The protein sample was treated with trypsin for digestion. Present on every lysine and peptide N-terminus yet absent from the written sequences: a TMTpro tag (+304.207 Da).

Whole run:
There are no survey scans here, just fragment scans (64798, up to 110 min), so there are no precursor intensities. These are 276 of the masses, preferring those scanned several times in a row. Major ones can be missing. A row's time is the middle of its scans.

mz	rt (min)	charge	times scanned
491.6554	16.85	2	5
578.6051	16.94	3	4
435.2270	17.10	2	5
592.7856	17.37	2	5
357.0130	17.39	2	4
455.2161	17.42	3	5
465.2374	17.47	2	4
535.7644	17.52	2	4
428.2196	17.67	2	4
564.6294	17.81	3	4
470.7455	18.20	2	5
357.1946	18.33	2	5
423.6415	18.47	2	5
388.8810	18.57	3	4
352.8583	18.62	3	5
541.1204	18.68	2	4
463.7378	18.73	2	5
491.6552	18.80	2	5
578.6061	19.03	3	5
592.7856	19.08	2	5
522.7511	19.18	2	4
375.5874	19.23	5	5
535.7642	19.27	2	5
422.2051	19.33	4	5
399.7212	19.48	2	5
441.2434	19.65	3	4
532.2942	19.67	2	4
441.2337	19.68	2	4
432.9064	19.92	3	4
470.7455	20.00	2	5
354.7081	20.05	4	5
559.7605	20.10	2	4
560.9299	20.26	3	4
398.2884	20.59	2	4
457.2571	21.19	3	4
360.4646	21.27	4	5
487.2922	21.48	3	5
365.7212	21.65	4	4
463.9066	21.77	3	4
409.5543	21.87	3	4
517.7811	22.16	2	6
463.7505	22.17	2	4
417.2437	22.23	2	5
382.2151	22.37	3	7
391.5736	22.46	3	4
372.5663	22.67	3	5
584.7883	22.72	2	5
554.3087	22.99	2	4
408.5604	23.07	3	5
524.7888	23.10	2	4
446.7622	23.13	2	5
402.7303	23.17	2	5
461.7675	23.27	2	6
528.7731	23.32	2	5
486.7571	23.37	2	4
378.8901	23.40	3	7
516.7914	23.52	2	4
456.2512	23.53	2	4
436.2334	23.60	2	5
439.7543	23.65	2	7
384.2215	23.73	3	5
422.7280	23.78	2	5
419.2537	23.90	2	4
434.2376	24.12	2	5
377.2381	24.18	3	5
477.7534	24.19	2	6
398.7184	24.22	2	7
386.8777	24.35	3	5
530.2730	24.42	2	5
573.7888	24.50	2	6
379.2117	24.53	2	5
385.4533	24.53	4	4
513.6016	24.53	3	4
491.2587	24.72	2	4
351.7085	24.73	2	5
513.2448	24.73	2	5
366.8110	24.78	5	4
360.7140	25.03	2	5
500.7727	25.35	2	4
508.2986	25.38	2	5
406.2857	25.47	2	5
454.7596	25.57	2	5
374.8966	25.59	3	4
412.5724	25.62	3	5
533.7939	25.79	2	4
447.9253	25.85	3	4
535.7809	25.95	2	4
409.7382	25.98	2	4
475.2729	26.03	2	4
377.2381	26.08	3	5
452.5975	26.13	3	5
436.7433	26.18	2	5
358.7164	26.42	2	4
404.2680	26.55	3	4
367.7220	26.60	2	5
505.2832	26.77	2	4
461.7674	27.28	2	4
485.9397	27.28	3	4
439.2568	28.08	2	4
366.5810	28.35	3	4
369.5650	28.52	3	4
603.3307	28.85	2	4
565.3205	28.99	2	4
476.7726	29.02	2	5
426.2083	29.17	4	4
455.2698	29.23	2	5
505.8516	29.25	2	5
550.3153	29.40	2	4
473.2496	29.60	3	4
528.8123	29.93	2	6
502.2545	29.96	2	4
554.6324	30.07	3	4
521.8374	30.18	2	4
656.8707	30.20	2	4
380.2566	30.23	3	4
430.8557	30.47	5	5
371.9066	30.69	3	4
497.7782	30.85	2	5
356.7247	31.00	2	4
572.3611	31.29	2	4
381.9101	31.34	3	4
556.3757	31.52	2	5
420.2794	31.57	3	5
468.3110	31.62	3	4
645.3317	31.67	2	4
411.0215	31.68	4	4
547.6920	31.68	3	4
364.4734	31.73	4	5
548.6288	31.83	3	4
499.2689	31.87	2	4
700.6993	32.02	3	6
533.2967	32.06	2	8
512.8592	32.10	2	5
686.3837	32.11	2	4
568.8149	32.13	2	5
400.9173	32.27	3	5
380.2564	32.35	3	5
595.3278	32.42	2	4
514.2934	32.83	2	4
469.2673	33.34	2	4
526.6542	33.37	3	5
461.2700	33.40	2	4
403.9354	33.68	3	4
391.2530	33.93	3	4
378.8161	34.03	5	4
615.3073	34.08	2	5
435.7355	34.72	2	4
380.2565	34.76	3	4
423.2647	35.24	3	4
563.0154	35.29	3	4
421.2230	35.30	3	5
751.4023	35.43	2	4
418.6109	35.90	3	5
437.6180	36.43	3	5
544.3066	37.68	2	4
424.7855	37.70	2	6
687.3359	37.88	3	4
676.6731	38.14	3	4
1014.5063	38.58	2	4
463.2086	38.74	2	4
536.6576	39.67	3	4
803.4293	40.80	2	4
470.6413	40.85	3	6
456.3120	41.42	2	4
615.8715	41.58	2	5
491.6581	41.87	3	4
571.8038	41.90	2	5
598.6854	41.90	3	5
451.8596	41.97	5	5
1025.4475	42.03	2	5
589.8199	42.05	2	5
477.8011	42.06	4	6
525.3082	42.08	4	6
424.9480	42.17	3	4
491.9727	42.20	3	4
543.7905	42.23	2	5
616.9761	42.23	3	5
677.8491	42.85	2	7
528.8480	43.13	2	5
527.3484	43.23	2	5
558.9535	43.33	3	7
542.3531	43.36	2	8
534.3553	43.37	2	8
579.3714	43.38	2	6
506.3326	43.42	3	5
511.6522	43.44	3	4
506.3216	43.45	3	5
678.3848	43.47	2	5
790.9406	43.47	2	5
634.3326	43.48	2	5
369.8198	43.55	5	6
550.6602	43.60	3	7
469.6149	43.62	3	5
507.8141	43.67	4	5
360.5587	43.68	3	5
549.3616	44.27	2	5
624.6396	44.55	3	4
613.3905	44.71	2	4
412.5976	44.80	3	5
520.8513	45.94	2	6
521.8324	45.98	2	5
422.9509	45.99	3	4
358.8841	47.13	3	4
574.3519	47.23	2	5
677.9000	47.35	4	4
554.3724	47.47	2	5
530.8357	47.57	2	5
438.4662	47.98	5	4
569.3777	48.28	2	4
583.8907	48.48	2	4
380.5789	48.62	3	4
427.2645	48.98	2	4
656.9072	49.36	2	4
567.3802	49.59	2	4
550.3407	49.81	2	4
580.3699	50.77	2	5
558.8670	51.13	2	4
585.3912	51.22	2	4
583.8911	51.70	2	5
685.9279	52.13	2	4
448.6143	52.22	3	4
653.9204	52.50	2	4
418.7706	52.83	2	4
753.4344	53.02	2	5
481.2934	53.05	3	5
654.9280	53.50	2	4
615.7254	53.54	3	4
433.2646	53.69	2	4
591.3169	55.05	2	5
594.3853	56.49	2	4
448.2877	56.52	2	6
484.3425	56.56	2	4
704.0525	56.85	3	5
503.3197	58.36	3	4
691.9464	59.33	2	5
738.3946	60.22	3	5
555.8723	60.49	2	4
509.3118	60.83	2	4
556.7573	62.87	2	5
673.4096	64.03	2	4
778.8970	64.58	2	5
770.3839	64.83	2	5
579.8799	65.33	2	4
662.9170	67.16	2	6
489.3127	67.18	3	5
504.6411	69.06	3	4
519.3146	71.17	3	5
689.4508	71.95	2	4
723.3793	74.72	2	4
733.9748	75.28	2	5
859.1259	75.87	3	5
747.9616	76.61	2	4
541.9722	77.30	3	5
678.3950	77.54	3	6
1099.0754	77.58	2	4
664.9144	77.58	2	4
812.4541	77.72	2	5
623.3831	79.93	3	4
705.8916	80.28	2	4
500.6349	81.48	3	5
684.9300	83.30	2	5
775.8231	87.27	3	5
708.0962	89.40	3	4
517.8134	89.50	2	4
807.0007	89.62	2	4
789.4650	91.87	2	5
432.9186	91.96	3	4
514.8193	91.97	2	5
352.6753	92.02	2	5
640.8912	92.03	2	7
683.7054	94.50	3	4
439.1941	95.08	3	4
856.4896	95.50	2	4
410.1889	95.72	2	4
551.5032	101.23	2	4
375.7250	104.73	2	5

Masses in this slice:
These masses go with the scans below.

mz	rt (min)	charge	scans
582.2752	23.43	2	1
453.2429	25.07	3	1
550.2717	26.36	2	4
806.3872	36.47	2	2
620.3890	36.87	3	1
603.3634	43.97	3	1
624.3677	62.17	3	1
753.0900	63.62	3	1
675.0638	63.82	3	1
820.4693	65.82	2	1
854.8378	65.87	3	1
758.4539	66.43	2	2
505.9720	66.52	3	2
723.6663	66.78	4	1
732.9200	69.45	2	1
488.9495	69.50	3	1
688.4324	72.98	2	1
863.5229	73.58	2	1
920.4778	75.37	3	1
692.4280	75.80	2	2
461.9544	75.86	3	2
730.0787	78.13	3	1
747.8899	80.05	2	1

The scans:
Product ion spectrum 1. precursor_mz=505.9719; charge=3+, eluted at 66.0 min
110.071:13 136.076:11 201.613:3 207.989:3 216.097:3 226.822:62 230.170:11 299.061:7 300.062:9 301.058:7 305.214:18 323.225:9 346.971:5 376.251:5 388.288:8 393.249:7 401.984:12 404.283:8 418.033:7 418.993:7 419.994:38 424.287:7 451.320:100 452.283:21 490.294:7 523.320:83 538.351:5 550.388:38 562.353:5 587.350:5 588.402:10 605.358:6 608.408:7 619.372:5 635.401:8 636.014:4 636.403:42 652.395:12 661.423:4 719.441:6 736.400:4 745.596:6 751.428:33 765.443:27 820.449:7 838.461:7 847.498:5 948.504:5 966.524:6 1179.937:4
Fragment assignments: y1 = 451.320; y2 = 550.388; b1 = 452.283; b2 = 523.320; b3 = 636.403; b4 = 751.428; b5 = 838.461; b6 = 966.524; y3-NH3 = 661.423; b5-H2O = 820.449; b6-H2O = 948.504; a1 = 424.287; a3 = 608.408; int(SQ) = 216.097; whole tag = 305.214
Interpretation: FALDSQVK
Confidence: firm, 99%

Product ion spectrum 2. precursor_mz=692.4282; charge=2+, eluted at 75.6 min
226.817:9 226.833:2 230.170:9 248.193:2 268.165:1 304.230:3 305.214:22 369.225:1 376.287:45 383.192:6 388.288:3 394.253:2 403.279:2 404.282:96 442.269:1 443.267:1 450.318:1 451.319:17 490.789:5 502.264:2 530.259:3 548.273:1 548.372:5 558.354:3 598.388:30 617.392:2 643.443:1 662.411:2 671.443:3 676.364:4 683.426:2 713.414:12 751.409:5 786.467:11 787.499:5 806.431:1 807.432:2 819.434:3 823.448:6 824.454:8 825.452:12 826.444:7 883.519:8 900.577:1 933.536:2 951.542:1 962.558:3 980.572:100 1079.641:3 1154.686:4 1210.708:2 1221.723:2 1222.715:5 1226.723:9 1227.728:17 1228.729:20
Fragment assignments: y1 = 451.319; y2 = 598.388; y3 = 713.414; y5 = 883.519; y6 = 980.572; y6^2+ = 490.789; b1 = 404.282; b3 = 558.354; b4 = 671.443; b5 = 786.467; b6 = 933.536; y6-H2O = 962.558; a1 = 376.287; a4 = 643.443; precursor-H2O^2+ = 683.426; int(PGL) = 268.165; int(PGLD) = 383.192; int(PGLDF) = 530.259; whole tag = 305.214
Interpretation: VPGLDFK
Confidence: firm, 99%
Likely co-fragmented peptide: ALQLGIEASNINPK (3+, m/z 692.75): y2 = 548.372; b3 = 617.392; y3 = 662.411; b5 = 787.499; b6 = 900.577

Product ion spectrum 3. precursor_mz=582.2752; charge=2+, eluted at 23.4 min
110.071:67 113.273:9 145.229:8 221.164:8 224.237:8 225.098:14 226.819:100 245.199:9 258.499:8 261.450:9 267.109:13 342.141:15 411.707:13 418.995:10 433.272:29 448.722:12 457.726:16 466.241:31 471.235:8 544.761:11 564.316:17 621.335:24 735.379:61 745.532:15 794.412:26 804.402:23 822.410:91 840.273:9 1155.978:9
Fragment assignments: y3 = 342.141; b1 = 433.272; b2 = 564.316; b3 = 621.335; b4 = 735.379; b5 = 822.410; b7^2+ = 544.761; b5-H2O = 804.402; b6-H2O^2+ = 471.235; a5 = 794.412; int(SH) = 225.098; int(HE) = 267.109; immonium H = 110.071
Interpretation: QMGNSHEG
Confidence: good, 90%

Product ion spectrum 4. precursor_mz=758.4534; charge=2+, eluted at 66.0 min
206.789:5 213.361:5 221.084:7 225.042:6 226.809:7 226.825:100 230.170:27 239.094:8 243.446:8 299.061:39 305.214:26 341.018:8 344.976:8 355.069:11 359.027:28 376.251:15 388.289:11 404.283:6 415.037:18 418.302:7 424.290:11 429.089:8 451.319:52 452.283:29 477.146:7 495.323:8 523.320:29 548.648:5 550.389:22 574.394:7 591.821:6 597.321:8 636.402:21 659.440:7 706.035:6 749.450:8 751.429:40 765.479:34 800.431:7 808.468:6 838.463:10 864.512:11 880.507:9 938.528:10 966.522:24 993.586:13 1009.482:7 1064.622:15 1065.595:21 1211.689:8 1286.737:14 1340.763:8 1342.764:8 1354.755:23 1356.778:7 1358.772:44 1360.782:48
The same neutral mass as scan 1, at another charge and at about the same time. Recurring here: that scan's b1, b2, b3, b4, b5, b6, y1 and y2.
Fragment assignments: y1 = 451.319; y2 = 550.389; y4 = 765.479; y5 = 880.507; y6 = 993.586; y7 = 1064.622; b1 = 452.283; b2 = 523.320; b3 = 636.402; b4 = 751.429; b5 = 838.463; b6 = 966.522; b7 = 1065.595; a1 = 424.290; a2 = 495.323; a6 = 938.528; precursor-H2O^2+ = 749.450; whole tag = 305.214
Interpretation: FALDSQVK
Confidence: firm, 99%

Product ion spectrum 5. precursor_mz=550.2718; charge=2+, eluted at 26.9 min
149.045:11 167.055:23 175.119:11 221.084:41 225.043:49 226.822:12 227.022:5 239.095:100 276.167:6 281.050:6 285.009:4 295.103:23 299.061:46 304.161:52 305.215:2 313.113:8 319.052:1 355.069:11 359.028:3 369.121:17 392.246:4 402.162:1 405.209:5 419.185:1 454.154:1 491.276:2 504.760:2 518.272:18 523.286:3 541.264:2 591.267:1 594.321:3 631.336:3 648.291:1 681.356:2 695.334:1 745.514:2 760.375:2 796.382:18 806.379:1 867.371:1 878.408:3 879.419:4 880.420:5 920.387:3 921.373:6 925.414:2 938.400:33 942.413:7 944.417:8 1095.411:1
Fragment assignments: y1 = 175.119; y2 = 304.161; y3 = 419.185; b1 = 392.246; b2 = 523.286; b3 = 594.321; b4 = 681.356; b5 = 796.382; y3-NH3 = 402.162; precursor-H2O^2+ = 541.264; whole tag = 305.215
Interpretation: SMASDER
Confidence: firm, 98%

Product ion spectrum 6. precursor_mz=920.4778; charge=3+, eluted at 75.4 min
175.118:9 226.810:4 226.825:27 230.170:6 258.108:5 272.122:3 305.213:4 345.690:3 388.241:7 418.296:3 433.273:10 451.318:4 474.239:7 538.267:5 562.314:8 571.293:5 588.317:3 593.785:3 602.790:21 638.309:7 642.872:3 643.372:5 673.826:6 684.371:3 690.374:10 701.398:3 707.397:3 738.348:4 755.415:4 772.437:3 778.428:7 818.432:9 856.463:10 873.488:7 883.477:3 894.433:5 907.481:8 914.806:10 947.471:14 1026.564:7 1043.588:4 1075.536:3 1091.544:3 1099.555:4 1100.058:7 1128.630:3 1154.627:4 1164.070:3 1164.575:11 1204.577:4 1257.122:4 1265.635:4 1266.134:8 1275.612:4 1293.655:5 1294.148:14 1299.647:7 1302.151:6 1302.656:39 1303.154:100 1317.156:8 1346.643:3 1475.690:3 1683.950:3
Fragment assignments: y1 = 175.118; y3 = 388.241; y5 = 588.317; y6 = 701.398; y7 = 772.437; y8 = 873.488; y10 = 1043.588; y12^2+ = 642.872; y13^2+ = 707.397; y15^2+ = 778.428; y20^2+ = 1099.555; y21^2+ = 1164.070; b1 = 433.273; b2 = 562.314; b3 = 690.374; b4 = 818.432; b5 = 947.471; b6 = 1075.536; b7 = 1204.577; b8 = 1275.612; b9 = 1346.643; b10 = 1475.690; y5-NH3 = 571.293; y6-NH3 = 684.371; y7-NH3 = 755.415; y8-NH3 = 856.463; y10-NH3 = 1026.564; y11-NH3 = 1154.627; precursor-NH3^3+ = 914.806; int(AEG) = 258.108; int(EAA) = 272.122; whole tag = 305.213; y12^2+ M+1 = 643.372; y20^2+ M+1 = 1100.058
Interpretation: QEQQEQEAAELQAVTAIAEGRR
Confidence: firm, 99%

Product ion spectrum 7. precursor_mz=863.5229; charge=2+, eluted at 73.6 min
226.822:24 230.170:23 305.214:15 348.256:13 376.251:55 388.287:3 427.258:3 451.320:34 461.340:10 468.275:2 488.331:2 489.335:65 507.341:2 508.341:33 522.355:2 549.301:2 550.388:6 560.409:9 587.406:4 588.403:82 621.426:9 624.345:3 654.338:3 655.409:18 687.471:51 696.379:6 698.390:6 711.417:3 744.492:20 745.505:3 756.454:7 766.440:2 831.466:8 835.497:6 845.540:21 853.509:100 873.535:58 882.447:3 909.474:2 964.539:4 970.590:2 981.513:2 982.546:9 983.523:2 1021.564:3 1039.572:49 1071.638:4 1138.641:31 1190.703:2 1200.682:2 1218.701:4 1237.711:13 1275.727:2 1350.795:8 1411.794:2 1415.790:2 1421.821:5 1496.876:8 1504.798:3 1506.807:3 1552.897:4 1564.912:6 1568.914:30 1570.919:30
Fragment assignments: y1 = 451.320; y2 = 508.341; y3 = 655.409; y4 = 756.454; y5 = 853.509; y5^2+ = 427.258; y6 = 982.546; y7 = 1039.572; y8 = 1138.641; y9 = 1237.711; y10 = 1350.795; b1 = 376.251; b2 = 489.335; b3 = 588.403; b4 = 687.471; b5 = 744.492; b6 = 873.535; b7 = 970.590; b8 = 1071.638; b9 = 1218.701; b10 = 1275.727; y5-H2O = 835.497; y6-H2O = 964.539; y7-H2O = 1021.564; b9-H2O = 1200.682; a1 = 348.256; a2 = 461.340; a3 = 560.409; a6 = 845.540; a9 = 1190.703; whole tag = 305.214
Interpretation: ALVVGEPTFGK
Confidence: firm, 99%

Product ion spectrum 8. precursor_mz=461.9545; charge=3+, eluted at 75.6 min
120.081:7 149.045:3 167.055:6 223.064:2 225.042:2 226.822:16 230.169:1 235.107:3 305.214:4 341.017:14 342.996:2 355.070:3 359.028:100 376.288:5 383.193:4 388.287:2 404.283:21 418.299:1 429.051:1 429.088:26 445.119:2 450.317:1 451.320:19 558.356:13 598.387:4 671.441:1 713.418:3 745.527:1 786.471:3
Same neutral mass as scan 2, in a different charge state and at about the same time. Shared peaks include scan 2's b1, b3, b4, b5, y1, y2 and y3.
Fragment assignments: y1 = 451.320; y2 = 598.387; y3 = 713.418; b1 = 404.283; b3 = 558.356; b4 = 671.441; b5 = 786.471; a1 = 376.288; int(PGLD) = 383.193; immonium F = 120.081; whole tag = 305.214
Interpretation: VPGLDFK
Confidence: firm, 98%

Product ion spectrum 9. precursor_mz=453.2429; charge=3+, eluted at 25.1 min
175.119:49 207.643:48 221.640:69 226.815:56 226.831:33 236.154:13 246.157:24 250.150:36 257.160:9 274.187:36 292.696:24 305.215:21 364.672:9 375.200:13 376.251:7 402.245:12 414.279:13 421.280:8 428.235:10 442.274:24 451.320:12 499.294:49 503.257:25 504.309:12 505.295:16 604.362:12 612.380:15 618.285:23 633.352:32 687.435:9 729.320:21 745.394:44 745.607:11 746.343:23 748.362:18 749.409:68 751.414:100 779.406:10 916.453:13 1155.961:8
Fragment assignments: y1 = 175.119; y2 = 246.157; y3 = 375.200; y4 = 503.257; y5 = 618.285; y6 = 746.343; y8 = 916.453; b1 = 442.274; b1^2+ = 221.640; b2 = 499.294; b2^2+ = 250.150; b3 = 612.380; b5^2+ = 428.235; y6-NH3 = 729.320; y6-H2O^2+ = 364.672; a1 = 414.279; whole tag = 305.215
Interpretation: HGLQDQEAR
Confidence: firm, 99%

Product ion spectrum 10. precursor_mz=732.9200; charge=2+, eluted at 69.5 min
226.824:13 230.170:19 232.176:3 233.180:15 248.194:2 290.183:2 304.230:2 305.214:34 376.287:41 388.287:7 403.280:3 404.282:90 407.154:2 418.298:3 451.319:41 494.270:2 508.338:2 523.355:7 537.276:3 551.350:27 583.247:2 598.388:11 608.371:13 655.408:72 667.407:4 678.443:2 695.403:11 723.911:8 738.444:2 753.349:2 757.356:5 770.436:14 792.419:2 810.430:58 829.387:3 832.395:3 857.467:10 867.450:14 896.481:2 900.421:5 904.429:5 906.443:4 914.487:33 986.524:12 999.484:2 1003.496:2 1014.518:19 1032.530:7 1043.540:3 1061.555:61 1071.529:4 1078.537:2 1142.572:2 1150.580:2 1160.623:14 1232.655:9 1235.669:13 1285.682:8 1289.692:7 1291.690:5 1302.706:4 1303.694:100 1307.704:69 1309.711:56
Fragment assignments: y1 = 451.319; y2 = 598.388; y3 = 655.408; y4 = 770.436; y5 = 857.467; y6 = 914.487; y7 = 1061.555; b1 = 404.282; b2 = 551.350; b3 = 608.371; b4 = 695.403; b5 = 810.430; b6 = 867.450; b7 = 1014.518; y6-H2O = 896.481; y7-H2O = 1043.540; b5-H2O = 792.419; a1 = 376.287; a2 = 523.355; a4 = 667.407; a7 = 986.524; precursor-H2O^2+ = 723.911; int(FGSD) = 407.154; whole tag = 305.214
Interpretation: VFGSDGFK
Confidence: firm, 99%

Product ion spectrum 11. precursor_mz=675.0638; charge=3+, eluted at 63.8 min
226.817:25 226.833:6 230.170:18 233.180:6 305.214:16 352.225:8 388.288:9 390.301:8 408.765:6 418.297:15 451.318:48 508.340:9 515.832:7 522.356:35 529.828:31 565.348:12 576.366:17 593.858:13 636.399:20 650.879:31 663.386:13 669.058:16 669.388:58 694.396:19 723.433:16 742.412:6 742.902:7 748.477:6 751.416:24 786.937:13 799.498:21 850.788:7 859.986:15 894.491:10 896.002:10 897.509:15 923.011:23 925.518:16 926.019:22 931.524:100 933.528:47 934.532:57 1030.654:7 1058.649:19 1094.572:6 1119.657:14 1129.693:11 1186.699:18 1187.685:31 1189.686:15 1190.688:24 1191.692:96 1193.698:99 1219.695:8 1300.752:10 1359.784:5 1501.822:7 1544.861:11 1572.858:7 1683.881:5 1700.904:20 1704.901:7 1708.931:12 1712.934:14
Fragment assignments: y1 = 451.318; y2 = 522.356; y3 = 636.399; y4 = 723.433; y6 = 894.491; y8 = 1094.572; b1 = 418.297; b3^2+ = 352.225; b4^2+ = 408.765; b6 = 1058.649; b6^2+ = 529.828; b7 = 1129.693; b7^2+ = 565.348; b8 = 1186.699; b8^2+ = 593.858; b9 = 1300.752; b9^2+ = 650.879; b10^2+ = 694.396; b11 = 1501.822; b11^2+ = 751.416; b12 = 1572.858; b12^2+ = 786.937; b4-NH3 = 799.498; b11-H2O^2+ = 742.412; b11-NH3^2+ = 742.902; a1 = 390.301; a6 = 1030.654; a12 = 1544.861; precursor-H2O^3+ = 669.058; precursor-NH3^3+ = 669.388; whole tag = 305.214
Interpretation: LRELIEAGNSNAK
Confidence: firm, 99%

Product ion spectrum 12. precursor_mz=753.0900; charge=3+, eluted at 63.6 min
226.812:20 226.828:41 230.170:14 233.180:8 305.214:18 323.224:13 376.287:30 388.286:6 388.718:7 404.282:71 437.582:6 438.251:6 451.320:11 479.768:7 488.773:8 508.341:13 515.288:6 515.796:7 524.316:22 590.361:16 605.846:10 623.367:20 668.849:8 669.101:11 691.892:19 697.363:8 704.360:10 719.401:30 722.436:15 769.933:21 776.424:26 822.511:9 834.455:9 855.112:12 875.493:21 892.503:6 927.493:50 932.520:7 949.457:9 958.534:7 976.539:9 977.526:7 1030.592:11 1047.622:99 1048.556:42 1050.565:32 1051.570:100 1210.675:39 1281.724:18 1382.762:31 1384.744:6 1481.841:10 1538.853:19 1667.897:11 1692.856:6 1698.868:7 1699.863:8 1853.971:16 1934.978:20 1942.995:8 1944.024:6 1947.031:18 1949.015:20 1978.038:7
Fragment assignments: y5 = 822.511; y7 = 1047.622; y7^2+ = 524.316; y8 = 1210.675; y8^2+ = 605.846; y9 = 1281.724; y10 = 1382.762; y10^2+ = 691.892; y11 = 1481.841; y12 = 1538.853; y12^2+ = 769.933; y13 = 1667.897; y13^2+ = 834.455; y14 = 1853.971; y14^2+ = 927.493; b1 = 404.282; b2 = 590.361; b3 = 719.401; b4 = 776.424; b5 = 875.493; b6 = 976.539; y7-NH3 = 1030.592; y7-NH3^2+ = 515.796; b6-H2O = 958.534; a1 = 376.287; whole tag = 305.214
Interpretation: VWEGVTAYPQSAGKR
Confidence: firm, 99%

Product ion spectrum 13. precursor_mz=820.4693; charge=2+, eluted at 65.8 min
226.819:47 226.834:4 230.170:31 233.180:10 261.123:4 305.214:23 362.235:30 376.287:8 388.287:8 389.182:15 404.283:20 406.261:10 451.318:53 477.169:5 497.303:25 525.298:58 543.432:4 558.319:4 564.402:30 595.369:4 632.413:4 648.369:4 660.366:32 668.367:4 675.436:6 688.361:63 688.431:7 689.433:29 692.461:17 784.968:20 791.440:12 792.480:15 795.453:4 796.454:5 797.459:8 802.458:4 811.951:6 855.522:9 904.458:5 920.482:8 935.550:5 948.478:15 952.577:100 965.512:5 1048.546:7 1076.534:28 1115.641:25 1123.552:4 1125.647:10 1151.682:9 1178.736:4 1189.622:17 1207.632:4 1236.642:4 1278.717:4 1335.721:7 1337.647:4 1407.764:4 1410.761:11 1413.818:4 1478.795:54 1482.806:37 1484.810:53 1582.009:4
Fragment assignments: y1 = 451.318; y2 = 564.402; y3 = 692.461; y4 = 855.522; y5 = 952.577; y6 = 1115.641; y6^2+ = 558.319; b1 = 362.235; b2 = 525.298; b3 = 688.361; b5 = 948.478; b6 = 1076.534; b7 = 1189.622; y3-NH3 = 675.436; y5-NH3 = 935.550; a2 = 497.303; a3 = 660.366; a5 = 920.482; a6 = 1048.546; precursor-NH3^2+ = 811.951; int(YP) = 261.123; int(PYQ) = 389.182; whole tag = 305.214
Interpretation: GYYPYQLK
Confidence: firm, 99%

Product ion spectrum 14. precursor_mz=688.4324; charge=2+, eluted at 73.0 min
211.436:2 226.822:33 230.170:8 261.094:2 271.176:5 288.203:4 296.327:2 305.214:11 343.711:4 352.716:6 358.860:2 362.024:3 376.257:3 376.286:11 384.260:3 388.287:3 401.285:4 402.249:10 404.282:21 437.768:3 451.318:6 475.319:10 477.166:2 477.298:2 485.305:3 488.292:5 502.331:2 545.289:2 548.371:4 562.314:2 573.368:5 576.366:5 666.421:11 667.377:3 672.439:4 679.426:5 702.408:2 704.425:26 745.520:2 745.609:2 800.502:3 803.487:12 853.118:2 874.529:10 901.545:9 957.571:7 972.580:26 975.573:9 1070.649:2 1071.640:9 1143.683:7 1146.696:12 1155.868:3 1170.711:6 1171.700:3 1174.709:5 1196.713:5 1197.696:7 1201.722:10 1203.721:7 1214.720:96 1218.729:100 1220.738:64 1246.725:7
Fragment assignments: y2 = 288.203; y3 = 401.285; y4 = 502.331; y5 = 573.368; y6 = 672.439; y7 = 800.502; y8 = 901.545; y9 = 972.580; b1 = 404.282; b2 = 475.319; b3 = 576.366; b4 = 704.425; b5 = 803.487; b6 = 874.529; b7 = 975.573; y2-NH3 = 271.176; y3-NH3 = 384.260; y4-NH3 = 485.305; b7-H2O = 957.571; b8-H2O = 1070.649; b8-NH3 = 1071.640; a1 = 376.286; a3 = 548.371; precursor-H2O^2+ = 679.426; whole tag = 305.214
Interpretation: VATQVATILR
Confidence: fair, 75%
Other possibilities: other (speculative, 25%)

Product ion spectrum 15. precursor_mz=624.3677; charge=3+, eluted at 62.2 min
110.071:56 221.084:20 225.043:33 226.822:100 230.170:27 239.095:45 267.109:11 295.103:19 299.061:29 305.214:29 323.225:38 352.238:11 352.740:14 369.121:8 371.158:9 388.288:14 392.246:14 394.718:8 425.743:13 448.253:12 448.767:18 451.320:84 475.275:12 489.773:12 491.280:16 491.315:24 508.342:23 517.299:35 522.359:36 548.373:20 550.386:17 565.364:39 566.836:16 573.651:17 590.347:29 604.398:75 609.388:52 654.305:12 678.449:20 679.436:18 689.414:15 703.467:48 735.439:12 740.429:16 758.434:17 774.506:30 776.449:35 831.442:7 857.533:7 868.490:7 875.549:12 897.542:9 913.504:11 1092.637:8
Fragment assignments: y1 = 451.320; y2 = 522.359; y3 = 609.388; y4 = 740.429; y5 = 868.490; b1 = 392.246; b2 = 491.315; b3 = 604.398; b4 = 703.467; b5 = 774.506; b6 = 875.549; y5-H2O^2+ = 425.743; y6-H2O^2+ = 489.773; b6-H2O = 857.533; whole tag = 305.214
Interpretation: SVIVATQQMSAK
Confidence: firm, 99%

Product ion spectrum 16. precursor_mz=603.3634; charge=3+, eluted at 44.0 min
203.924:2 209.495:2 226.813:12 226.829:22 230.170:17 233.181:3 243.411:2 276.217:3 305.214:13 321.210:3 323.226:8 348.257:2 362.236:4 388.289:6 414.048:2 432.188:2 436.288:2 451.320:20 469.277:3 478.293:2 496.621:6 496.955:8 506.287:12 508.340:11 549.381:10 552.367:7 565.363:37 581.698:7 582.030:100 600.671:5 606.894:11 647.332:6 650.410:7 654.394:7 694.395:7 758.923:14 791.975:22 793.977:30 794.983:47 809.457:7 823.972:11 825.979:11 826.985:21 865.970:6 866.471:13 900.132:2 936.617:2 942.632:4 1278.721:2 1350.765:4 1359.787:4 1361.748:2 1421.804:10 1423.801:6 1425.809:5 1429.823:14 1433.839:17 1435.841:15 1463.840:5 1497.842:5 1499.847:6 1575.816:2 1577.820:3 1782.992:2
Fragment assignments: y1 = 451.320; y2 = 552.367; y4^2+ = 549.381; y5^2+ = 606.894; y6^2+ = 650.410; b1 = 362.236; y7-NH3 = 1429.823; b4-CH4SO = 647.332; precursor-CH4SO^3+ = 582.030; whole tag = 305.214
Interpretation: GM(ox)SDKLTK
Confidence: good, 90%

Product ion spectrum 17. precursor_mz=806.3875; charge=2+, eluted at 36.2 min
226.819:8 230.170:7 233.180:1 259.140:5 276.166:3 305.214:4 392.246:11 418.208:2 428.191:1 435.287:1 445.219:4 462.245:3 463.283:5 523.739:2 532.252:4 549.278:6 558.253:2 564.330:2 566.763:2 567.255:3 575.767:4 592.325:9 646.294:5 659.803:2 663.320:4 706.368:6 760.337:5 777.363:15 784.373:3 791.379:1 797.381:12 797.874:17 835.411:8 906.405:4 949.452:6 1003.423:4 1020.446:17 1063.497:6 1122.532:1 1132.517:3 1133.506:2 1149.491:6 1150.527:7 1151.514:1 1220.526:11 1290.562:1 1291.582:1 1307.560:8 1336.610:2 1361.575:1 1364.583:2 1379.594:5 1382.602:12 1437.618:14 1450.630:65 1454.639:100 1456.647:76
Fragment assignments: y2 = 276.166; y3 = 462.245; y4 = 549.278; y5 = 663.320; y6 = 777.363; y7 = 906.405; y8 = 1020.446; y9 = 1149.491; y10 = 1220.526; b1 = 392.246; b2 = 463.283; b3 = 592.325; b4 = 706.368; b5 = 835.411; b6 = 949.452; b7 = 1063.497; b8 = 1150.527; b9 = 1336.610; y2-NH3 = 259.140; y3-NH3 = 445.219; y4-NH3 = 532.252; y5-NH3 = 646.294; y6-NH3 = 760.337; y8-NH3 = 1003.423; b8-H2O = 1132.517; b8-NH3 = 1133.506; a2 = 435.287; a3 = 564.330; a8 = 1122.532; precursor-H2O^2+ = 797.381; precursor-NH3^2+ = 797.874; whole tag = 305.214
Interpretation: SAENENNSWTR
Confidence: firm, 99%

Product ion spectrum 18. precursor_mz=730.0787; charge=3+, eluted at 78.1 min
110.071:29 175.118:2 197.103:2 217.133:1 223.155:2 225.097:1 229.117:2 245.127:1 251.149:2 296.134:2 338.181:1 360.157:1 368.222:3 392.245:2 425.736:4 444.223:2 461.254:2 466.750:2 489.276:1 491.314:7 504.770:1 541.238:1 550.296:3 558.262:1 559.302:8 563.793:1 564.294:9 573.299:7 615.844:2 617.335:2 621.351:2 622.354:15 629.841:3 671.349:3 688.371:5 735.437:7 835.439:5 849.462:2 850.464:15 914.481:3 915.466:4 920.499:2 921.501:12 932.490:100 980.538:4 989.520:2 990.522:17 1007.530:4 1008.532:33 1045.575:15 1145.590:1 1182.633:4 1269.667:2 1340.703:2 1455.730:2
Fragment assignments: nothing assigned
Interpretation: no reliable match
Several fragments fit a peptide of similar m/z: SVMIDASHLPFAQNISR (3+, m/z 730.73): y1 = 175.118; y4 = 489.276; b2 = 491.314; y5 = 617.335; b3 = 622.354; y6 = 688.371; b4 = 735.437; y7 = 835.439; b5 = 850.464; b6 = 921.501; y8 = 932.490; b7 = 1008.532; y9 = 1045.575; b8 = 1145.590; y10 = 1182.633; y11 = 1269.667; y12 = 1340.703; y13 = 1455.730

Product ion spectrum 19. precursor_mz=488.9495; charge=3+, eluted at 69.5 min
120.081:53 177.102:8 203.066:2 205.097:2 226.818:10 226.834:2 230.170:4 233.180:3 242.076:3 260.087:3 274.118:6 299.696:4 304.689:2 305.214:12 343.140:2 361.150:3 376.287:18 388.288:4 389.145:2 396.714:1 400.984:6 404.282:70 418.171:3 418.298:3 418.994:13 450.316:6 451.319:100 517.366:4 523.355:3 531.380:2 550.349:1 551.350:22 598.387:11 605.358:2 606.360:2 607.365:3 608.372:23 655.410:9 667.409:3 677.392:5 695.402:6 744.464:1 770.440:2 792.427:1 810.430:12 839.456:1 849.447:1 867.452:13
The same neutral mass as scan 10, at another charge and at about the same time. The peaks in common include scan 10's b3, b4, b5, b6, y1, y2, y3 and y4.
Fragment assignments: y1 = 451.319; y2 = 598.387; y2^2+ = 299.696; y3 = 655.410; y4 = 770.440; b1 = 404.282; b2 = 551.350; b3 = 608.372; b4 = 695.402; b5 = 810.430; b6 = 867.452; y5-H2O = 839.456; b4-H2O = 677.392; b5-H2O = 792.427; b6-H2O = 849.447; a1 = 376.287; a2 = 523.355; a4 = 667.409; int(FG-CO) = 177.102; int(SD) = 203.066; int(FG) = 205.097; int(GSD-H2O) = 242.076; int(GSD) = 260.087; immonium F = 120.081; whole tag = 305.214
Interpretation: VFGSDGFK
Confidence: firm, 99%

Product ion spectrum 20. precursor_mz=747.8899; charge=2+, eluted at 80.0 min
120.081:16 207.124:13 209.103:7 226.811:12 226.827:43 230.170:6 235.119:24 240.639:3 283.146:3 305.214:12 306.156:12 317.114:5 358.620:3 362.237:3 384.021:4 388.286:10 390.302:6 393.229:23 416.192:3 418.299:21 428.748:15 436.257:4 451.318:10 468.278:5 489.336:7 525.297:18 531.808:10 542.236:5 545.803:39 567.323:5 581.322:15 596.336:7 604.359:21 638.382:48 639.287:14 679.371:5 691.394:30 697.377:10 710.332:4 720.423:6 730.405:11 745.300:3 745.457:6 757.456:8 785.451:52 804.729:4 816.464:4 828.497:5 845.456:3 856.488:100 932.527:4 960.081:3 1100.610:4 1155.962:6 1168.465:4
Fragment assignments: y4 = 542.236; y5 = 639.287; y6 = 710.332; b1 = 362.237; b2 = 525.297; b3 = 638.382; b4 = 785.451; b5 = 856.488; b7^2+ = 545.803; b8^2+ = 581.322; a4 = 757.456; a5 = 828.497; int(PH-CO) = 207.124; int(HA) = 209.103; int(PH) = 235.119; int(APH) = 306.156; immonium F = 120.081; whole tag = 305.214
Interpretation: GYLFAPHAWE
Confidence: firm, 99%

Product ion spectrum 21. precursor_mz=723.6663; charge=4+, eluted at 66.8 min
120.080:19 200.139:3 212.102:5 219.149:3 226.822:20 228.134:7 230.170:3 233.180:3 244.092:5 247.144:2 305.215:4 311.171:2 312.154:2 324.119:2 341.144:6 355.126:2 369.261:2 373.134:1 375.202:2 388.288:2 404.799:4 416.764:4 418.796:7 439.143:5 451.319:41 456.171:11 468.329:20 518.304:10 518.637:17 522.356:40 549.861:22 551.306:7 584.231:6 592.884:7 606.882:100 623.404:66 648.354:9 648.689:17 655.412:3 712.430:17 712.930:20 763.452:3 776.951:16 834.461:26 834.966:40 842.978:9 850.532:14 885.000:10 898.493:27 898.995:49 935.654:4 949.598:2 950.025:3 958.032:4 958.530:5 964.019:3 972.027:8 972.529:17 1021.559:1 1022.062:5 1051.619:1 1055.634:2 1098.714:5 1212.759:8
Fragment assignments: y1 = 451.319; y2 = 522.356; y3 = 623.404; y5 = 850.532; y6 = 949.598; b1^2+ = 369.261; b2^2+ = 418.796; b3 = 935.654; b3^2+ = 468.329; b4 = 1098.714; b4^2+ = 549.861; b5 = 1212.759; b5^2+ = 606.882; b6^2+ = 655.412; b7^2+ = 712.430; b8^2+ = 776.951; b9^2+ = 834.461; b10^2+ = 898.493; b11^2+ = 972.027; b12^2+ = 1021.559; y5-H2O^2+ = 416.764; int(VQ-CO) = 200.139; int(NP) = 212.102; int(FV-CO) = 219.149; int(VQ) = 228.134; int(NE) = 244.092; int(FV) = 247.144; int(PNE) = 341.144; int(EDQ-H2O) = 355.126; int(EDQ) = 373.134; int(QFV) = 375.202; int(PNED) = 456.171; int(PNEDQ) = 584.231; immonium F = 120.080; whole tag = 305.215; b7^2+ M+1 = 712.930; b9^2+ M+1 = 834.966; b10^2+ M+1 = 898.995; b11^2+ M+1 = 972.529
Interpretation: KVVYNPNEDQFVQVTAK
Confidence: firm, 99%

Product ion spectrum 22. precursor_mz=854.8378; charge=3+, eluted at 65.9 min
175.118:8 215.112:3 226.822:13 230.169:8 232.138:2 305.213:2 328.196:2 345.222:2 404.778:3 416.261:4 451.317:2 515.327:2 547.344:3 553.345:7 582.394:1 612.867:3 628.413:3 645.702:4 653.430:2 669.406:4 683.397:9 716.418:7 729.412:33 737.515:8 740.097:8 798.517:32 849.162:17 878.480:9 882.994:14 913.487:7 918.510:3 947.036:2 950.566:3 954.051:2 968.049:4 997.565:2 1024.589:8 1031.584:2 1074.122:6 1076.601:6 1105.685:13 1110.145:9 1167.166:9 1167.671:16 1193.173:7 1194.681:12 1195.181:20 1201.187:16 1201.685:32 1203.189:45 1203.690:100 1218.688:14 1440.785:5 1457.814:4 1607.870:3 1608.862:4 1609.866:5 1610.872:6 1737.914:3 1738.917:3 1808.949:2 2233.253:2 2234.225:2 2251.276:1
Fragment assignments: y1 = 175.118; y2 = 232.138; y3 = 345.222; y4 = 416.261; y5 = 515.327; y6 = 628.413; y8 = 798.517; y10 = 1076.601; y13 = 1457.814; y13^2+ = 729.412; y17^2+ = 913.487; b1 = 737.515; b2^2+ = 404.778; b5 = 1105.685; b5^2+ = 553.345; b10^2+ = 882.994; b11^2+ = 918.510; b12^2+ = 968.049; b13^2+ = 1024.589; b14^2+ = 1074.122; b17^2+ = 1194.681; y2-NH3 = 215.112; y3-NH3 = 328.196; y13-NH3 = 1440.785; y16-NH3 = 1737.914; y17-NH3 = 1808.949; precursor-NH3^3+ = 849.162; whole tag = 305.213; b17^2+ M+1 = 1195.181; y16-NH3 M+1 = 1738.917
Interpretation: KAPAEPQRYDAVLVAIGR
Confidence: firm, 99%

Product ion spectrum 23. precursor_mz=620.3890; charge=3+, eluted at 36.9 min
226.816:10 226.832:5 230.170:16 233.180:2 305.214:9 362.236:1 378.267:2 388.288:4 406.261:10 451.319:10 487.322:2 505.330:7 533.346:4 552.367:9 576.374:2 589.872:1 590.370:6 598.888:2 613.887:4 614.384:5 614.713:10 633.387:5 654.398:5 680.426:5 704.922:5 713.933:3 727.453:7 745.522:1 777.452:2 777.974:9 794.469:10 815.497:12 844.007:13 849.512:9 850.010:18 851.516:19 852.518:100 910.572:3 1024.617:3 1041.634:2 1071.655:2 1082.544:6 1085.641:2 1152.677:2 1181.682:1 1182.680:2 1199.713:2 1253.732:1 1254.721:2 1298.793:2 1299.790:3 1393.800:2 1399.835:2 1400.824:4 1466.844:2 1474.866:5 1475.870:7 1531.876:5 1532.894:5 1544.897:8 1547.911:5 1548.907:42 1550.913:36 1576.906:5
Fragment assignments: y1 = 451.319; y2 = 552.367; y3 = 680.426; y4 = 794.469; y5^2+ = 613.887; y7^2+ = 727.453; b1 = 406.261; b2 = 505.330; b3 = 633.387; b4^2+ = 533.346; b5^2+ = 590.370; b6^2+ = 654.398; b7^2+ = 704.922; b2-H2O = 487.322; a1 = 378.267; precursor-H2O^3+ = 614.384; precursor-NH3^3+ = 614.713; whole tag = 305.214
Interpretation: TVQKNQTK
Confidence: firm, 99%

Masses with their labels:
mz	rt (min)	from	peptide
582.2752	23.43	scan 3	QMGNSHEG
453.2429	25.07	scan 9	HGLQDQEAR
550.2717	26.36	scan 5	SMASDER
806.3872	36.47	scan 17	SAENENNSWTR
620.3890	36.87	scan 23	TVQKNQTK
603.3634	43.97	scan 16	GM(ox)SDKLTK
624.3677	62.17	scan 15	SVIVATQQMSAK
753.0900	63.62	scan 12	VWEGVTAYPQSAGKR
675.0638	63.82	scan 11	LRELIEAGNSNAK
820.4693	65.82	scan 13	GYYPYQLK
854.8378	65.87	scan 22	KAPAEPQRYDAVLVAIGR
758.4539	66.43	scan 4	FALDSQVK
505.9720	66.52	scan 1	FALDSQVK
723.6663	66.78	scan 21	KVVYNPNEDQFVQVTAK
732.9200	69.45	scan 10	VFGSDGFK
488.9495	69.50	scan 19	VFGSDGFK
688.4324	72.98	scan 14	VATQVATILR (uncertain)
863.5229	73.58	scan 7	ALVVGEPTFGK
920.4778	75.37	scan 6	QEQQEQEAAELQAVTAIAEGRR
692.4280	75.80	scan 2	VPGLDFK
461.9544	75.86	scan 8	VPGLDFK
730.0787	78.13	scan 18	unknown
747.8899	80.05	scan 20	GYLFAPHAWE